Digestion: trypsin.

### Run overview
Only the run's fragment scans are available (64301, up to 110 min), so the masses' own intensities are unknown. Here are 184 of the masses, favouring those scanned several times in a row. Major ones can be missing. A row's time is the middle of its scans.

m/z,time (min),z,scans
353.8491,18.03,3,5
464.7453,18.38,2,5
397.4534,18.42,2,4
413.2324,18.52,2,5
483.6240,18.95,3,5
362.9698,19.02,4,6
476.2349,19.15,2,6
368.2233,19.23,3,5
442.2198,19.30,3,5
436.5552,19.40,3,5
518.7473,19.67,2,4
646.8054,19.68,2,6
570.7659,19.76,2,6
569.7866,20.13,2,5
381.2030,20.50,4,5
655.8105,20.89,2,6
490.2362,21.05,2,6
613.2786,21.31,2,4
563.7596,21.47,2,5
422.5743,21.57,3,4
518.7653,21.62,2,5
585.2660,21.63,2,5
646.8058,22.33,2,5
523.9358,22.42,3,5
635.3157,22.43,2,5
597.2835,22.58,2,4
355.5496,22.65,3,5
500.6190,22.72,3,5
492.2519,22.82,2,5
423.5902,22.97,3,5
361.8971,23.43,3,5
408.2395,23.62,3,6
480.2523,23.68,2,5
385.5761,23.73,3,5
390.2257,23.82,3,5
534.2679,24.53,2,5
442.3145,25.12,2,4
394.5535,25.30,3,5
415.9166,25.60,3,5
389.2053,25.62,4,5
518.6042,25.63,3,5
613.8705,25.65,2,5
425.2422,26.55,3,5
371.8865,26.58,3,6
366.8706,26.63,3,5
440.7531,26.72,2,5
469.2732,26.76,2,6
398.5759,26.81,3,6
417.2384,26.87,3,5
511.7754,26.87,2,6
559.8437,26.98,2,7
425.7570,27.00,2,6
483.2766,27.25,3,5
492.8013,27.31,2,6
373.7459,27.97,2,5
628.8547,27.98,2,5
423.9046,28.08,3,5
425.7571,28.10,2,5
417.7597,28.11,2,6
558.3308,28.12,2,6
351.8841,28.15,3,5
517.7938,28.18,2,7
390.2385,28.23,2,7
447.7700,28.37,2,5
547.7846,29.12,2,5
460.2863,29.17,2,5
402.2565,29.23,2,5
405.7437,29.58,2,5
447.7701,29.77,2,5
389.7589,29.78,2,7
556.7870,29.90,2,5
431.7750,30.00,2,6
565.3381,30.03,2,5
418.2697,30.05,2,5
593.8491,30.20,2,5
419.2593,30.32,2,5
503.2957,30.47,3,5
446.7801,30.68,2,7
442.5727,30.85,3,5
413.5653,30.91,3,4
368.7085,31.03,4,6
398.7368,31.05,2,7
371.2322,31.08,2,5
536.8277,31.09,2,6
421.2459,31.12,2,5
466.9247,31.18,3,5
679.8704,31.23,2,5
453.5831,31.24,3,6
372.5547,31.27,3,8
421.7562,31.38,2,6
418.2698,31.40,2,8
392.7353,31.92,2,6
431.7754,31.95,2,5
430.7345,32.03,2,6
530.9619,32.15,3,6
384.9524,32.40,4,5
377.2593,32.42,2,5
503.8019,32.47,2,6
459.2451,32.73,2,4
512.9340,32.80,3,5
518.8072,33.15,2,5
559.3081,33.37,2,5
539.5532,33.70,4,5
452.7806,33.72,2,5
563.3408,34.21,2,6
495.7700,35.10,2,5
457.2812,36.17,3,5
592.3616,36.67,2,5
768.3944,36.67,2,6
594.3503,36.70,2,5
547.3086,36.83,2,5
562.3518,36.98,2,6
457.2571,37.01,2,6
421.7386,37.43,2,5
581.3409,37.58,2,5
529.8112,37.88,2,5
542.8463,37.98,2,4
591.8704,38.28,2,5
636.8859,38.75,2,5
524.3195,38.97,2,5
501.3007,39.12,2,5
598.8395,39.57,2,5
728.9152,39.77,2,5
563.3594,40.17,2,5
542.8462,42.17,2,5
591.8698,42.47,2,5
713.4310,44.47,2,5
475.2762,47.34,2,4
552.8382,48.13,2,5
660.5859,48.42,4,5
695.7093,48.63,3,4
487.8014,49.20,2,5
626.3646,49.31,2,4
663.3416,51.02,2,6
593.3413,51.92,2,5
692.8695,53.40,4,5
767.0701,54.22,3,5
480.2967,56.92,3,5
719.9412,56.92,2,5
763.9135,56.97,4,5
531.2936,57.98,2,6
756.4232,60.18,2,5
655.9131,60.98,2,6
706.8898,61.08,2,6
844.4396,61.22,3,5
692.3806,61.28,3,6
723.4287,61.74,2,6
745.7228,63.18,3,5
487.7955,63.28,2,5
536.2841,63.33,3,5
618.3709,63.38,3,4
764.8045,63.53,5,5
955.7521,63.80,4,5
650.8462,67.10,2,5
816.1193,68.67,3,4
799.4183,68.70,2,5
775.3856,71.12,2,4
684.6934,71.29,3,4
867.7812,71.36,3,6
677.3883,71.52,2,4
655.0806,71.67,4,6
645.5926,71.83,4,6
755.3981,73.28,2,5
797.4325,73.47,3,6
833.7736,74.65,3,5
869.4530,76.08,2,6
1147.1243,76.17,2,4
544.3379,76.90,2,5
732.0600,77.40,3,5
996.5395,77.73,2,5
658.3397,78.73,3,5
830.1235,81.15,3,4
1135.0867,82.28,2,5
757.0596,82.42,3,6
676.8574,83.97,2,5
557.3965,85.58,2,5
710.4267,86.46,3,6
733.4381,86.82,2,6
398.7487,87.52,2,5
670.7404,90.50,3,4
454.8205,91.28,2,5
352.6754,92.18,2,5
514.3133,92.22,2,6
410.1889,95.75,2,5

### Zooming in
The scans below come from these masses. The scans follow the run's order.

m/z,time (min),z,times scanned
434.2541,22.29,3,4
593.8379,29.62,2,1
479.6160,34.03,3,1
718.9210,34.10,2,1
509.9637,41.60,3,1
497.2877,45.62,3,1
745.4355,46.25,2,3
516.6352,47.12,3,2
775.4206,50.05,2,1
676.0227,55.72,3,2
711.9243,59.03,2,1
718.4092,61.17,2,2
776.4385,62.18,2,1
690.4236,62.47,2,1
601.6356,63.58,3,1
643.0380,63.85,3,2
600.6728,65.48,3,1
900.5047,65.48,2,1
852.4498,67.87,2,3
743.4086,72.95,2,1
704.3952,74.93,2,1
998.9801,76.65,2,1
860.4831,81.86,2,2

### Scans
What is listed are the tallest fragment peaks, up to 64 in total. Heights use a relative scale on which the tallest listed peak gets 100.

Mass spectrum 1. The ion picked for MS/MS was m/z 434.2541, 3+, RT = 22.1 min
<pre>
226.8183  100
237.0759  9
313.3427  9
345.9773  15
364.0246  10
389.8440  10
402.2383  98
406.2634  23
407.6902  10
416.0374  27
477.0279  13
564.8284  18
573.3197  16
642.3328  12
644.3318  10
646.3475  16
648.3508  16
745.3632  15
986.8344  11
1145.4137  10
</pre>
Peak annotations: no assignments
Putative IDs: unidentified

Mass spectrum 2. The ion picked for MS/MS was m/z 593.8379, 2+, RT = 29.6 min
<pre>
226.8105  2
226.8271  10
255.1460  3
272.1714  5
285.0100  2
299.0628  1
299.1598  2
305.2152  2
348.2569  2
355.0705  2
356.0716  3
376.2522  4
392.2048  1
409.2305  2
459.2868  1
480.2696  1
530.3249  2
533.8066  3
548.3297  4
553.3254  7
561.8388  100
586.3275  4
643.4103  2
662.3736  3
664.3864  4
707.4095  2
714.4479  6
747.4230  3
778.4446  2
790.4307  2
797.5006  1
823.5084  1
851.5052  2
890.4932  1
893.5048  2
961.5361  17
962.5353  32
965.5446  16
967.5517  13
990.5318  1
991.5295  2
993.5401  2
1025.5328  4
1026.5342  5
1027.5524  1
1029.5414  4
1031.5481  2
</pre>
Peak annotations:
y2	272.1714
y3	409.2305
y4	480.2696
y6	664.3864
b1	376.2522
b4	707.4095
b5	778.4446
y2-NH3	255.1460
y3-NH3	392.2048
y7-CH4SO	747.4230
b2-CH4SO	459.2868
b3-CH4SO	530.3249
b4-CH4SO	643.4103
b5-CH4SO	714.4479
b6-CH4SO	851.5052
a1	348.2569
precursor-CH4SO 2+	561.8388
whole tag	305.2152
Putative IDs:
- (tmtpro)-AM(ox)AIAHPR [0.45]
- (tmtpro)-AM(ox)ALAHPR [0.45]
These differ only by I and L, which have the same mass.

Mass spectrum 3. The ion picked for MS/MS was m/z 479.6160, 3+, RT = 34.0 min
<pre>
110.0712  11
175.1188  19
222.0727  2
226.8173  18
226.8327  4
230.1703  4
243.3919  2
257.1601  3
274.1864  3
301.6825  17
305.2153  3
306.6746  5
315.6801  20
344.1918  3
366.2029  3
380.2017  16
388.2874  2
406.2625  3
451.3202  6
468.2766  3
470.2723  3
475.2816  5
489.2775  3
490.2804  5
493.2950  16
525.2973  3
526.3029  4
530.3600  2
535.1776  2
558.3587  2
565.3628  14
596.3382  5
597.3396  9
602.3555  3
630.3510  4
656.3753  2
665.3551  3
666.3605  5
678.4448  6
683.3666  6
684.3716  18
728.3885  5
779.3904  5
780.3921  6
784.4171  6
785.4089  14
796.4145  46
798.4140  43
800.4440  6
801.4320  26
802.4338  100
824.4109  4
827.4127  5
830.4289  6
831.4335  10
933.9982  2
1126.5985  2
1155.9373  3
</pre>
Peak annotations:
y1	451.3202
y2	565.3628
y3	678.4448
b1	406.2625
b2	493.2950
b3	630.3510
b3 2+	315.6801
b4 2+	380.2017
b2-H2O	475.2816
b3-H2O 2+	306.6746
a3	602.3555
immonium H	110.0712
whole tag	305.2153
Putative IDs:
- (tmtpro)-TSHEINK(tmtpro) [0.98]

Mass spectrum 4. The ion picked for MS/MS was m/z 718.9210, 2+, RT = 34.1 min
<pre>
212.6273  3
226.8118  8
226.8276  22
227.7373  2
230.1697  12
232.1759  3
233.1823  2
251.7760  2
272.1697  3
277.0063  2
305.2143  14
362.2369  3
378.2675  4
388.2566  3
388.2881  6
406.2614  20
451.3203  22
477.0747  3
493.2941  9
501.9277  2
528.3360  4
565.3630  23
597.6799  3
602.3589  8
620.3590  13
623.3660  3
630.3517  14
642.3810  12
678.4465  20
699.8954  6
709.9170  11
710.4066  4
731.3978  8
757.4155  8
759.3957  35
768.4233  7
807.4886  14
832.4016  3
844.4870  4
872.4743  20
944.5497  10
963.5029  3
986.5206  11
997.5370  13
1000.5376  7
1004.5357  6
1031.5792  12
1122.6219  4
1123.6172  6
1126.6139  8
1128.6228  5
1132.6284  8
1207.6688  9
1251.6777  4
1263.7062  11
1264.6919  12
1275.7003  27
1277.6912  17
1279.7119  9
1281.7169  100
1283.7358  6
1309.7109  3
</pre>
Same neutral mass as scan 3, at another charge and at about the same time. The peaks in common include scan 3's b1, b2, b3, y1, y2 and y3.
Peak annotations:
y1	451.3203
y2	565.3630
y3	678.4465
y4	807.4886
y5	944.5497
y6	1031.5792
b1	406.2614
b2	493.2941
b3	630.3517
b4	759.3957
b5	872.4743
b6	986.5206
a1	378.2675
a3	602.3589
a4	731.3978
a5	844.4870
precursor-H2O 2+	709.9170
precursor-NH3 2+	710.4066
whole tag	305.2143
Putative IDs:
- (tmtpro)-TSHEINK(tmtpro) [0.99]

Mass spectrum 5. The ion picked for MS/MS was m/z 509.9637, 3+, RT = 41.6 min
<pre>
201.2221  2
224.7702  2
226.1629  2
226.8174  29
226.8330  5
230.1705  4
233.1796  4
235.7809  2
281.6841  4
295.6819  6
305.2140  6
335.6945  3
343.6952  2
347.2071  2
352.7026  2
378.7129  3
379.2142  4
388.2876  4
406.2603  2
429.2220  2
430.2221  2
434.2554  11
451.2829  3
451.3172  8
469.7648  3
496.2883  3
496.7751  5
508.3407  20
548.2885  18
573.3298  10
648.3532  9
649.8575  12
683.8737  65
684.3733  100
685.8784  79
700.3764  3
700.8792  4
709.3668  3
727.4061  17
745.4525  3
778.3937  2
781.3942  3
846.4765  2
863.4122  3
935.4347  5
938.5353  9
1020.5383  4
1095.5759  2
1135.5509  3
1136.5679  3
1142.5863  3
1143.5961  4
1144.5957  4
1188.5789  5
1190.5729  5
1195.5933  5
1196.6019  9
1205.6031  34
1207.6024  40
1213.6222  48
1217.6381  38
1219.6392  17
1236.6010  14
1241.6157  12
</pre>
Peak annotations:
y1	451.3172
y1 2+	226.1629
y2	508.3407
y6 2+	469.7648
b1	434.2554
b2 2+	295.6819
b6	1020.5383
b2-NH3	573.3298
b3-NH3 2+	335.6945
b4-NH3	727.4061
a1	406.2603
whole tag	305.2140
Putative IDs:
- (tmtpro)-ERPGFEGK(tmtpro) [0.85]
- something else [0.15]

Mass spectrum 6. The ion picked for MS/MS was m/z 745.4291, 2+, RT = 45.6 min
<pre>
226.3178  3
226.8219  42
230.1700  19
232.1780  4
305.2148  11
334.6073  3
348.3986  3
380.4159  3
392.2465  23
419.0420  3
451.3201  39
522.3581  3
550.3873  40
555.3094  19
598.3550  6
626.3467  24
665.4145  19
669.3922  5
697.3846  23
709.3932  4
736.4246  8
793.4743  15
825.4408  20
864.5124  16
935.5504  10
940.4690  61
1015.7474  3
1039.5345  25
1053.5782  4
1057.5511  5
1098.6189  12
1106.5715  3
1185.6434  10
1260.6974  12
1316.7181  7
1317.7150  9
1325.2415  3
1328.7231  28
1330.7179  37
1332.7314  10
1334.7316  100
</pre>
Peak annotations:
y1	451.3201
y2	550.3873
y3	665.4145
y4	793.4743
y5	864.5124
y6	935.5504
y7	1098.6189
b1	392.2465
b2	555.3094
b3	626.3467
b4	697.3846
b5	825.4408
b6	940.4690
b7	1039.5345
a3	598.3550
a4	669.3922
precursor-H2O 2+	736.4246
whole tag	305.2148
Putative IDs:
- (tmtpro)-SYAAQDVK(tmtpro) [0.99]

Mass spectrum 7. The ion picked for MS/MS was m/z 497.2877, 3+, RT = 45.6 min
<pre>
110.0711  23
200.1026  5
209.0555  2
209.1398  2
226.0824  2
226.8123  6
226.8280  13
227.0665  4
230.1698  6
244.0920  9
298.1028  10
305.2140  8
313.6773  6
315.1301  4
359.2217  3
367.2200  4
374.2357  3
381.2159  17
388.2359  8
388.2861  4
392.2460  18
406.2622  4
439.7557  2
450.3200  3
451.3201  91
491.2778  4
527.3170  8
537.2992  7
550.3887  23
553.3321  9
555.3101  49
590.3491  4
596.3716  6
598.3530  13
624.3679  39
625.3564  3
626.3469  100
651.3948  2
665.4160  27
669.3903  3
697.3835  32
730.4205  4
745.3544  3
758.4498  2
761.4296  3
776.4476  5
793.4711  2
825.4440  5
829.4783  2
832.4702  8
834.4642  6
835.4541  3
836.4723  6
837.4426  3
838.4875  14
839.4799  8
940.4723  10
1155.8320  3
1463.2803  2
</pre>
Same neutral mass as scan 6, at another charge and at about the same time. Shared peaks include scan 6's b3, b4, b5, b6, y1, y2, y3 and y4.
Peak annotations:
y1	451.3201
y2	550.3887
y3	665.4160
y4	793.4711
b1	392.2460
b2	555.3101
b3	626.3469
b4	697.3835
b5	825.4440
b6	940.4723
y4-NH3	776.4476
y4-H2O 2+	388.2359
b2-H2O	537.2992
a2	527.3170
a3	598.3530
a4	669.3903
internal AQ	200.1026
internal QD	244.0920
internal AQD	315.1301
whole tag	305.2140
Putative IDs:
- (tmtpro)-SYAAQDVK(tmtpro) [0.99]

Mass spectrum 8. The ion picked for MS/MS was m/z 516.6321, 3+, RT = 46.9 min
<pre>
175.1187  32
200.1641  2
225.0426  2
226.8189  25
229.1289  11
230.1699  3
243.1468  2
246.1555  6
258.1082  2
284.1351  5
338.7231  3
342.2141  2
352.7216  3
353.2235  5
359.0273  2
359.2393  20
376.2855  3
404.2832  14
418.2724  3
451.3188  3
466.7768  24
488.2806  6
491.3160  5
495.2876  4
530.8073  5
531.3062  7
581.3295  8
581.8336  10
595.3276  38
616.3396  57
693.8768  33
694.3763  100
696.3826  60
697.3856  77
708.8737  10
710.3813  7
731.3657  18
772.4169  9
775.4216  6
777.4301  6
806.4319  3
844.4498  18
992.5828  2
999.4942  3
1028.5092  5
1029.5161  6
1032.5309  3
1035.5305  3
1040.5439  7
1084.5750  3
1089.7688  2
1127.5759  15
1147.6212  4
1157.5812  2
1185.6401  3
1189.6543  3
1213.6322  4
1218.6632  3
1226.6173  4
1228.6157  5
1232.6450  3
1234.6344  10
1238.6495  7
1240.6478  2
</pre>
Peak annotations:
y1	175.1187
y2	246.1555
y3	359.2393
y4	488.2806
y6	616.3396
y7	731.3657
y8	844.4498
b1	404.2832
b2	491.3160
b4 2+	352.7216
b6 2+	466.7768
b7 2+	495.2876
b8 2+	530.8073
b9	1189.6543
b9 2+	595.3276
y2-NH3	229.1289
y3-NH3	342.2141
y10-NH3	1040.5439
y11-NH3	1127.5759
a1	376.2855
internal GAE	258.1082
Putative IDs:
- (tmtpro)-VSGRLDGAEIAR [0.99]

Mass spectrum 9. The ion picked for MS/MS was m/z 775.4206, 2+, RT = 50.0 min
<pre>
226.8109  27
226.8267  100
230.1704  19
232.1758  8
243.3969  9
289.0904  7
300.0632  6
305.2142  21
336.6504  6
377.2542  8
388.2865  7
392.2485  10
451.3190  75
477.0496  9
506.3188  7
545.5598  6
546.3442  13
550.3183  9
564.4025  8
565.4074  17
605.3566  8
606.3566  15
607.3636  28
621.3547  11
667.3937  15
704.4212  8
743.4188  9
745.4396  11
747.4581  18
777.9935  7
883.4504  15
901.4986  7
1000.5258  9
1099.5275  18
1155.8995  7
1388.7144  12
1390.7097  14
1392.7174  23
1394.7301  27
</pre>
Peak annotations:
y1	451.3190
y3	667.3937
y6	1000.5258
b1	392.2485
b3	550.3183
b4	621.3547
b6	883.4504
b8	1099.5275
whole tag	305.2142
Putative IDs:
- (tmtpro)-SASAFN(deam)TDK(tmtpro) [0.99]

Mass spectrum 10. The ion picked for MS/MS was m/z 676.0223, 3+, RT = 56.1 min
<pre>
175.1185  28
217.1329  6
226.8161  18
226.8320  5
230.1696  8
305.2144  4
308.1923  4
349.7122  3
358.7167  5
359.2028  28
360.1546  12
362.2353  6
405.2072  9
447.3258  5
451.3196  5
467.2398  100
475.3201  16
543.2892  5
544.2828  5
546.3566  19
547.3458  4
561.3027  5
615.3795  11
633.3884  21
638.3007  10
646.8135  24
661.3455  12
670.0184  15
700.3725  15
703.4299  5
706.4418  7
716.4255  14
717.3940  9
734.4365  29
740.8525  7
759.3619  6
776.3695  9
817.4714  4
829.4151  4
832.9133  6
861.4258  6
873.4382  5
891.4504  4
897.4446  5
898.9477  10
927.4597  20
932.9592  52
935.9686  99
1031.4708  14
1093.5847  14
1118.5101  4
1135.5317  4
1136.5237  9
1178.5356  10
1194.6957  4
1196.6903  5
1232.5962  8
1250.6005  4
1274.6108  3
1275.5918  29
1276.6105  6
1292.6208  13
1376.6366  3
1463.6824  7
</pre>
Peak annotations:
y1	175.1185
y3	405.2072
y4	561.3027
y6	717.3940
y6 2+	359.2028
y8 2+	467.2398
y11	1292.6208
y11 2+	646.8135
y13 2+	740.8525
y14 2+	776.3695
y15 2+	832.9133
b1	362.2353
b2	475.3201
b3	546.3566
b4	633.3884
b5	734.4365
b8	1093.5847
y4-NH3	544.2828
y6-NH3	700.3725
y7-NH3	829.4151
y9-NH3	1031.4708
y10-NH3	1178.5356
y11-H2O	1274.6108
y11-NH3	1275.5918
y11-NH3 2+	638.3007
y12-NH3	1376.6366
y13-NH3	1463.6824
b4-H2O	615.3795
b5-H2O	716.4255
a2	447.3258
a5	706.4418
precursor-H2O 3+	670.0184
internal PFD	360.1546
whole tag	305.2144
Putative IDs:
- (tmtpro)-GLASTPFDSEGVRTER [0.99]

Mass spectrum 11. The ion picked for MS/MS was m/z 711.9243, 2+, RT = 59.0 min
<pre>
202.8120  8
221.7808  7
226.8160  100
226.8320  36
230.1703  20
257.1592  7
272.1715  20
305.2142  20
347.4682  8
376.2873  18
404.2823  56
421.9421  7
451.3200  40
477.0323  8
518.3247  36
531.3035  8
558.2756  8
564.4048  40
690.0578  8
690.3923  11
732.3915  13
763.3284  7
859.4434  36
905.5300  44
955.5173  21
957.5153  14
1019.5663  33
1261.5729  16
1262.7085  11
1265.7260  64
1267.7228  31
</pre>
Peak annotations:
y1	451.3200
y2	564.4048
y5	905.5300
y6	1019.5663
b1	404.2823
b2	518.3247
b5	859.4434
a1	376.2873
whole tag	305.2142
Putative IDs:
- (tmtpro)-VNPEDLK(tmtpro) [0.90]

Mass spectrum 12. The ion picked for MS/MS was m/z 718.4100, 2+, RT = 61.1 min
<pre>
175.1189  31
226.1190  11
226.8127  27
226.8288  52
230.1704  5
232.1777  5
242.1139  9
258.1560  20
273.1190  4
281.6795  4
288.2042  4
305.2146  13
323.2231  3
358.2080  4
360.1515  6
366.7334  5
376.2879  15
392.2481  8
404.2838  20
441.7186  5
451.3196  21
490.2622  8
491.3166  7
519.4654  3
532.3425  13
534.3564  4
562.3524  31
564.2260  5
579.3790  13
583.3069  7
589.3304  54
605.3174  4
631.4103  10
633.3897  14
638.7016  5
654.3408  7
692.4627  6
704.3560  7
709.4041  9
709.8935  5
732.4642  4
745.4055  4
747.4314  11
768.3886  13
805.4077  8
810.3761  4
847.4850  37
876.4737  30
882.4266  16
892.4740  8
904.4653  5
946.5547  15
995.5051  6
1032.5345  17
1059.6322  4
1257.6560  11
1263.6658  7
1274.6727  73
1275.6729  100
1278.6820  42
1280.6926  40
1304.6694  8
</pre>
Peak annotations:
y1	175.1189
y4	490.2622
y5	589.3304
y6	704.3560
y7	805.4077
y8	904.4653
y9	1032.5345
b1	404.2838
b2	532.3425
b3	631.4103
b4	732.4642
b5	847.4850
b6	946.5547
b7	1059.6322
y2-NH3	273.1190
y3-NH3	360.1515
a1	376.2879
precursor-H2O 2+	709.4041
precursor-NH3 2+	709.8935
whole tag	305.2146
Putative IDs:
- (tmtpro)-VQVTDVISDR [0.99]

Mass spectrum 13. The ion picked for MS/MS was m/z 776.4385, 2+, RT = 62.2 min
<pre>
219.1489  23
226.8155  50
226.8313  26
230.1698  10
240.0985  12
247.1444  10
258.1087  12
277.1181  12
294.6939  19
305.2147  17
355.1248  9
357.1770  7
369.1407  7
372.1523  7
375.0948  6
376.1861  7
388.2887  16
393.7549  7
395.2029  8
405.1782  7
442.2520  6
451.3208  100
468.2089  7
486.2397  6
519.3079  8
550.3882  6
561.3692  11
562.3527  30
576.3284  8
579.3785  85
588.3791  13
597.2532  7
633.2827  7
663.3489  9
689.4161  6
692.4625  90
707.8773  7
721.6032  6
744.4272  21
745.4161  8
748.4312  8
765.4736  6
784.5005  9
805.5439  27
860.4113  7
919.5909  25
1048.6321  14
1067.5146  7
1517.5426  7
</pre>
Peak annotations:
y1	451.3208
y2	579.3785
y3	692.4625
y4	805.5439
y5	919.5909
y6	1048.6321
b2	247.1444
b3	376.1861
b5	633.2827
b7	860.4113
y2-H2O	561.3692
y2-NH3	562.3527
b4-H2O	486.2397
a2	219.1489
internal EQ-H2O	240.0985
internal EQ	258.1087
internal FE	277.1181
internal ENL	357.1770
internal QEN	372.1523
internal FEQ	405.1782
whole tag	305.2147
Putative IDs:
- VFEQENLLQK(tmtpro) [0.99]

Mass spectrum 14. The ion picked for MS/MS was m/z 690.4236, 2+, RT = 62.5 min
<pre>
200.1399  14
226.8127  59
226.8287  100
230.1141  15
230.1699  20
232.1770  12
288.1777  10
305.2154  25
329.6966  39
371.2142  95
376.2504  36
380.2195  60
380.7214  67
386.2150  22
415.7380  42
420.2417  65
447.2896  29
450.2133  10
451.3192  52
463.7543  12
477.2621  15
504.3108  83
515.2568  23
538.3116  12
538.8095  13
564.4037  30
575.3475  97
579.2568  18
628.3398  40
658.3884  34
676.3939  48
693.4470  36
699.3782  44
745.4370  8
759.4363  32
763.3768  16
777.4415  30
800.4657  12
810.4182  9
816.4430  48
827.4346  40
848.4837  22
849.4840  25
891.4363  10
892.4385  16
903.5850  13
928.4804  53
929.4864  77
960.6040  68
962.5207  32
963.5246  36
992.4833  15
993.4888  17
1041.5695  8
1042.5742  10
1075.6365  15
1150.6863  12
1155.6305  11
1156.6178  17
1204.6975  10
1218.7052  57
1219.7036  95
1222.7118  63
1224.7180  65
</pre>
Peak annotations:
y1	451.3192
y2	564.4037
y3	693.4470
y5	903.5850
y6	960.6040
b1	420.2417
b2	477.2621
b5	816.4430
whole tag	305.2154
Putative IDs:
- (tmtpro)-DGPIELK(tmtpro) [0.90]
Further peaks fit a co-eluting peptide: (tmtpro)-AAGATTANITQAIEQM(ox)R (3+, m/z 689.70): b2 447.2896, y3 450.2133, b3 504.3108, b4 575.3475, y4 579.2568, b5 676.3939, y6 763.3768, b6 777.4415, b7 848.4837, y7 891.4363, b8 962.5207, y8 992.4833

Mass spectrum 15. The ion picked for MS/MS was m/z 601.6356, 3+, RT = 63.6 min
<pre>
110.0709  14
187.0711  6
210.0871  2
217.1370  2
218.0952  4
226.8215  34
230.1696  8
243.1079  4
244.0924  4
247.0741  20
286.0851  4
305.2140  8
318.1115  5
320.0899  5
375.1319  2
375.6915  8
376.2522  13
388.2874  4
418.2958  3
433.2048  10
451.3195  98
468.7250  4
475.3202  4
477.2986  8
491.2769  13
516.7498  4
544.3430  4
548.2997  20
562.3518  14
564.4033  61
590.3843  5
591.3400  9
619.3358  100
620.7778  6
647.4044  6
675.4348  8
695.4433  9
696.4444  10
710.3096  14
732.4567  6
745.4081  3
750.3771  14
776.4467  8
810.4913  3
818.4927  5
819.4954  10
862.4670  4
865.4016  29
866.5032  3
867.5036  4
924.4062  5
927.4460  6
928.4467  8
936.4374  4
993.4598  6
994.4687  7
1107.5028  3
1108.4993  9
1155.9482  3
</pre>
Peak annotations:
y5	710.3096
y7	924.4062
b1	418.2958
b2	475.3202
b3	562.3518
b4	675.4348
b5	732.4567
b3-H2O	544.3430
whole tag	305.2140
Putative IDs:
- (tmtpro)-IGSLGM(ox)DVYENER [0.90]
Further peaks fit a co-eluting peptide: (tmtpro)-ATLGEVGNAEHMLR (3+, m/z 601.32): b2 477.2986, b3 590.3843, b4 647.4044, b5 776.4467, y8 927.4460

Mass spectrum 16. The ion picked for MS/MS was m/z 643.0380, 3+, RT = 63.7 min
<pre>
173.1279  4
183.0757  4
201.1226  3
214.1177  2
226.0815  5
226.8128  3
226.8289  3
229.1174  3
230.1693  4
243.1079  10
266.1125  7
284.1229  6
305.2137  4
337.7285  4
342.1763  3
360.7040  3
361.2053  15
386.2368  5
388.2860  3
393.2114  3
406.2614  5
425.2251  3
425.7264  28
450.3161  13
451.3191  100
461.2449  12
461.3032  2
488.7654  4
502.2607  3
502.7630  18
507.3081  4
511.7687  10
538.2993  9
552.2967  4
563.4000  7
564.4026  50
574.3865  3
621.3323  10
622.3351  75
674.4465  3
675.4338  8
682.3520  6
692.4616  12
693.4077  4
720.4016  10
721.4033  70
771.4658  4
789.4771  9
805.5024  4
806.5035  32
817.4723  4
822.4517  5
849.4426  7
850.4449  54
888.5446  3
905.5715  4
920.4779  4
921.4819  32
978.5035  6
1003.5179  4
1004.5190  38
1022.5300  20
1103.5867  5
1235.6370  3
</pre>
Peak annotations:
y1	451.3191
y2	564.4026
y3	692.4616
y4	806.5035
y5	905.5715
b1	406.2614
b2	507.3081
b3	622.3351
b4	721.4033
b5	850.4449
b6	921.4819
b7	1022.5300
b9	1235.6370
y3-H2O	674.4465
y3-NH3	675.4338
y4-NH3	789.4771
y5-NH3	888.5446
b7-H2O	1004.5190
b8-H2O	1103.5867
a4	693.4077
a5	822.4517
internal TV-CO	173.1279
internal TV	201.1226
internal VN	214.1177
internal VE	229.1174
internal NQ	243.1079
internal VNQ	342.1763
whole tag	305.2137
Putative IDs:
- (tmtpro)-TTDVEATVNQIK(tmtpro) [0.99]

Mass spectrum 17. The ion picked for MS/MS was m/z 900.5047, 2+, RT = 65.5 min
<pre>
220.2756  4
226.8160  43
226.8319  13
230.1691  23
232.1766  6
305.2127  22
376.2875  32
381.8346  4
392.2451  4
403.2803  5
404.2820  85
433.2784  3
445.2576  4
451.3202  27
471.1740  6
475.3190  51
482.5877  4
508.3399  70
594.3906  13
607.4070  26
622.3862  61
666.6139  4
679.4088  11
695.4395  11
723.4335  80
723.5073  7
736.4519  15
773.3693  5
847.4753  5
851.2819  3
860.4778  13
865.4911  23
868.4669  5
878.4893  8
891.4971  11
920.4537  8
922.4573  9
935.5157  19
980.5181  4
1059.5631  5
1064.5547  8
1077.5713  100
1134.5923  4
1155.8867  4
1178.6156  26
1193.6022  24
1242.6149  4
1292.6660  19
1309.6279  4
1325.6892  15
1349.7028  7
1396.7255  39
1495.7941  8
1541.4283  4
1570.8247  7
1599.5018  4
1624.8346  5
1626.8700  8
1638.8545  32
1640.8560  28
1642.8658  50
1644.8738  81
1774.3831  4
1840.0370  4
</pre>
Peak annotations:
y1	451.3202
y2	508.3399
y3	607.4070
y4	736.4519
y5	865.4911
y6	980.5181
y7	1077.5713
y8	1178.6156
y9	1325.6892
y10	1396.7255
b1	404.2820
b2	475.3190
b3	622.3862
b4	723.4335
b6	935.5157
b7	1064.5547
b8	1193.6022
b9	1292.6660
y5-H2O	847.4753
y7-H2O	1059.5631
a1	376.2875
a3	594.3906
a4	695.4395
precursor-H2O 2+	891.4971
internal PDEE	471.1740
whole tag	305.2127
Putative IDs:
- (tmtpro)-VAFTPDEEVGK(tmtpro) [0.99]

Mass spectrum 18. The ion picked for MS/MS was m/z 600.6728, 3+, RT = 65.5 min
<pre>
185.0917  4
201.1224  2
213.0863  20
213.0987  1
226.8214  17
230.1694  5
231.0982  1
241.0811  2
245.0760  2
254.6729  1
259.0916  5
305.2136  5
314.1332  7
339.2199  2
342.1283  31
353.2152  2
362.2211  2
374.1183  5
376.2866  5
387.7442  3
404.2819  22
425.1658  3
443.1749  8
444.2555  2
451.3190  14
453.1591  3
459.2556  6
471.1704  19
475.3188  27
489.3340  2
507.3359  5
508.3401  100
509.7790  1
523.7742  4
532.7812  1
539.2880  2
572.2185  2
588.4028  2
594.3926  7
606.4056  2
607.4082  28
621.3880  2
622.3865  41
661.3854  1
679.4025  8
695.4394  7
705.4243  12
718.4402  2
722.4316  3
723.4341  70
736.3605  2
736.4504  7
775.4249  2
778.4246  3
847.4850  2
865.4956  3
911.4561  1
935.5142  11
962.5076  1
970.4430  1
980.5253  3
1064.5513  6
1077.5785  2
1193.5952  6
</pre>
Same neutral mass as scan 17, in a different charge state and at about the same time. Shared peaks include scan 17's b8, y1, y2, y3, y4, y5, y6 and y7.
Peak annotations:
y1	451.3190
y2	508.3401
y2 2+	254.6729
y3	607.4082
y4	736.4504
y5	865.4956
y6	980.5253
y7	1077.5785
y7 2+	539.2880
b1	404.2819
b2	475.3188
b3	622.3865
b4	723.4341
b6	935.5142
b7	1064.5513
b8	1193.5952
y4-H2O	718.4402
y5-H2O	847.4850
y6-H2O	962.5076
b4-H2O	705.4243
a1	376.2866
a3	594.3926
a4	695.4394
internal PD-CO	185.0917
internal PD	213.0863
internal EE-CO	231.0982
internal EE-H2O	241.0811
internal DE	245.0760
internal EE	259.0916
internal TPD	314.1332
internal PDE	342.1283
internal DEE	374.1183
internal TPDE	443.1749
internal PDEE	471.1704
whole tag	305.2136
Putative IDs:
- (tmtpro)-VAFTPDEEVGK(tmtpro) [0.99]

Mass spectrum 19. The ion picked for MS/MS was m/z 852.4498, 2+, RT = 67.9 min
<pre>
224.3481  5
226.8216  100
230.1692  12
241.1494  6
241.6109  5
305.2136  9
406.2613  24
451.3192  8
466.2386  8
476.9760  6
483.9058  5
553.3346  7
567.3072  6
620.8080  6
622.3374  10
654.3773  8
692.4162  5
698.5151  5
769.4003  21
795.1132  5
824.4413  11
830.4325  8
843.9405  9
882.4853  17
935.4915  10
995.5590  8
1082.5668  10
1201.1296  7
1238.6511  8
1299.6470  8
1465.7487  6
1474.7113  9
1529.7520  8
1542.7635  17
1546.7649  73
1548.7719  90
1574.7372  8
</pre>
Peak annotations:
y3	466.2386
y7	935.4915
y8	1082.5668
b1	406.2613
b3	622.3374
b4	769.4003
b5	882.4853
b6	995.5590
b8	1238.6511
precursor-NH3 2+	843.9405
whole tag	305.2136
Putative IDs:
- (tmtpro)-TSEFLLNEYQR [0.99]

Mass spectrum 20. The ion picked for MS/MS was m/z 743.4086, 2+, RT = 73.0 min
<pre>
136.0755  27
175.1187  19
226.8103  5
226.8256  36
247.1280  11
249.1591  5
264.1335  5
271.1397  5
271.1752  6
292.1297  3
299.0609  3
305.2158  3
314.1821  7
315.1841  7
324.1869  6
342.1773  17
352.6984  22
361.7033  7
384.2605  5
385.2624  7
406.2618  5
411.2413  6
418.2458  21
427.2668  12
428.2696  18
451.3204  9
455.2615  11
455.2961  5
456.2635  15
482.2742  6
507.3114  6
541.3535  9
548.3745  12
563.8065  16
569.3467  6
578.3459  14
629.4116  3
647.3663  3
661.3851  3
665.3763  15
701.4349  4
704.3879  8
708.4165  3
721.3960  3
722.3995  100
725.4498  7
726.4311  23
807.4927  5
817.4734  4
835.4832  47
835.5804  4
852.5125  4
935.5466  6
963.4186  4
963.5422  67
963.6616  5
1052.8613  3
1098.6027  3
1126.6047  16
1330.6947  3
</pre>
Peak annotations:
y2	247.1280
b1	406.2618
b2	507.3114
b3	578.3459
b4	665.3763
b5	722.3995
b6	835.4832
b7	963.5422
b8	1126.6047
b4-H2O	647.3663
b5-H2O	704.3879
b6-H2O	817.4734
a6	807.4927
a7	935.5466
a8	1098.6027
internal QY-CO	264.1335
internal QY	292.1297
immonium Y	136.0755
whole tag	305.2158
Putative IDs:
- (tmtpro)-TTASGLQYIVE [0.99]

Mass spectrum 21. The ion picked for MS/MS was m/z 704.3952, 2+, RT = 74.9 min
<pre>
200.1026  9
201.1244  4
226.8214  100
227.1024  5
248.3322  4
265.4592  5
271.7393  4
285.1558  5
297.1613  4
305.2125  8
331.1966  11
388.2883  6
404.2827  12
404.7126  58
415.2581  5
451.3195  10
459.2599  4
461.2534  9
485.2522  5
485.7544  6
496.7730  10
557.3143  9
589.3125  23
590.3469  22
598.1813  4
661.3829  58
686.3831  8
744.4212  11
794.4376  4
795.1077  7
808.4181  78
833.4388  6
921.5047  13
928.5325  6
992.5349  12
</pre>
Peak annotations:
b1	404.2827
b3	590.3469
b4	661.3829
b5	808.4181
b6	921.5047
b7	992.5349
b5-CH4SO	744.4212
internal QGV	285.1558
whole tag	305.2125
Putative IDs:
- (tmtpro)-VADAM(ox)LAQGVI [0.99]

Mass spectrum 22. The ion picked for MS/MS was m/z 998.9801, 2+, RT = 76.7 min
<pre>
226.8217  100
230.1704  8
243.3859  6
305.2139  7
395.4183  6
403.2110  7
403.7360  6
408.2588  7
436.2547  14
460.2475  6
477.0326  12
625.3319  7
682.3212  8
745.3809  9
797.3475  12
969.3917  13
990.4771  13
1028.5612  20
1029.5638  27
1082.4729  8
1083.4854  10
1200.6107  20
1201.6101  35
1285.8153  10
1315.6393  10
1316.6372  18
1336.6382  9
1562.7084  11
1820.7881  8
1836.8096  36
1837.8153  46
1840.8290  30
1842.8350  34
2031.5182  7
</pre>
Peak annotations:
y8	1028.5612
y10	1200.6107
y11	1315.6393
b1	436.2547
b3	682.3212
b4	797.3475
b6	969.3917
b7	1082.4729
a1	408.2588
whole tag	305.2139
b7 13C	1083.4854
Putative IDs:
- (tmtpro)-MMDDGDLQQANWLR [0.90]

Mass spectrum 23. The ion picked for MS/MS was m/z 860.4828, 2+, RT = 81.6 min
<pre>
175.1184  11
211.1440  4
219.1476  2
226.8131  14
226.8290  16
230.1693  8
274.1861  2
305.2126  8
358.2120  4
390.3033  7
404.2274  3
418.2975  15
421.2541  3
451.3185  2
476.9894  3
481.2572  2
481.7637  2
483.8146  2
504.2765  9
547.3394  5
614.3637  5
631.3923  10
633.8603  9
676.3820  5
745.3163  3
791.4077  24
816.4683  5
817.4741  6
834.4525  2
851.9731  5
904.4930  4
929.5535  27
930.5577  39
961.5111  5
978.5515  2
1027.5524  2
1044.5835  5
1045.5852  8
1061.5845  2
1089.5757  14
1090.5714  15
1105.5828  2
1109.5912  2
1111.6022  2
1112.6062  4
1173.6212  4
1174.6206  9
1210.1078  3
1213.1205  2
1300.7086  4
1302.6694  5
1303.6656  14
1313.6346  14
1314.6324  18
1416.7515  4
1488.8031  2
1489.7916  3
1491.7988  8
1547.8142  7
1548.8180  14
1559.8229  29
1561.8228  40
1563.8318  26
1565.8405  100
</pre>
Peak annotations:
y1	175.1184
y2	274.1861
y3	421.2541
y5	631.3923
y7	816.4683
y8	929.5535
y9	1044.5835
y10	1173.6212
y11	1302.6694
b1	418.2975
b2	547.3394
b3	676.3820
b4	791.4077
b5	904.4930
b6	961.5111
b7	1089.5757
y3-NH3	404.2274
y5-NH3	614.3637
y9-NH3	1027.5524
a1	390.3033
precursor-NH3 2+	851.9731
internal PLF	358.2120
whole tag	305.2126
b7 13C	1090.5714
Putative IDs:
- (tmtpro)-LEEDLGQPLFVR [0.99]

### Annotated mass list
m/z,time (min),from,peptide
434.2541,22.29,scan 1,unknown
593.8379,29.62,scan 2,(tmtpro)-AM(ox)AIAHPR (I or L uncertain)
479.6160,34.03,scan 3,(tmtpro)-TSHEINK(tmtpro)
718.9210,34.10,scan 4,(tmtpro)-TSHEINK(tmtpro)
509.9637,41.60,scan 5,(tmtpro)-ERPGFEGK(tmtpro)
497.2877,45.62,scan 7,(tmtpro)-SYAAQDVK(tmtpro)
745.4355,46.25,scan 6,(tmtpro)-SYAAQDVK(tmtpro)
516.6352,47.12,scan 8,(tmtpro)-VSGRLDGAEIAR
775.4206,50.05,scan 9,(tmtpro)-SASAFN(deam)TDK(tmtpro)
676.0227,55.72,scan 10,(tmtpro)-GLASTPFDSEGVRTER
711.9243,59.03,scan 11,(tmtpro)-VNPEDLK(tmtpro)
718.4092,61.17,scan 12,(tmtpro)-VQVTDVISDR
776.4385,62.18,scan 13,VFEQENLLQK(tmtpro)
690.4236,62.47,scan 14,(tmtpro)-DGPIELK(tmtpro)
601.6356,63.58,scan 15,(tmtpro)-IGSLGM(ox)DVYENER
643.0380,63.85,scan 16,(tmtpro)-TTDVEATVNQIK(tmtpro)
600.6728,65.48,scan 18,(tmtpro)-VAFTPDEEVGK(tmtpro)
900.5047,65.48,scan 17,(tmtpro)-VAFTPDEEVGK(tmtpro)
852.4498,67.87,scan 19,(tmtpro)-TSEFLLNEYQR
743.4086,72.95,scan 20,(tmtpro)-TTASGLQYIVE
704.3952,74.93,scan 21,(tmtpro)-VADAM(ox)LAQGVI
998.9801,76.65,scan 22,(tmtpro)-MMDDGDLQQANWLR
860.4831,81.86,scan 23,(tmtpro)-LEEDLGQPLFVR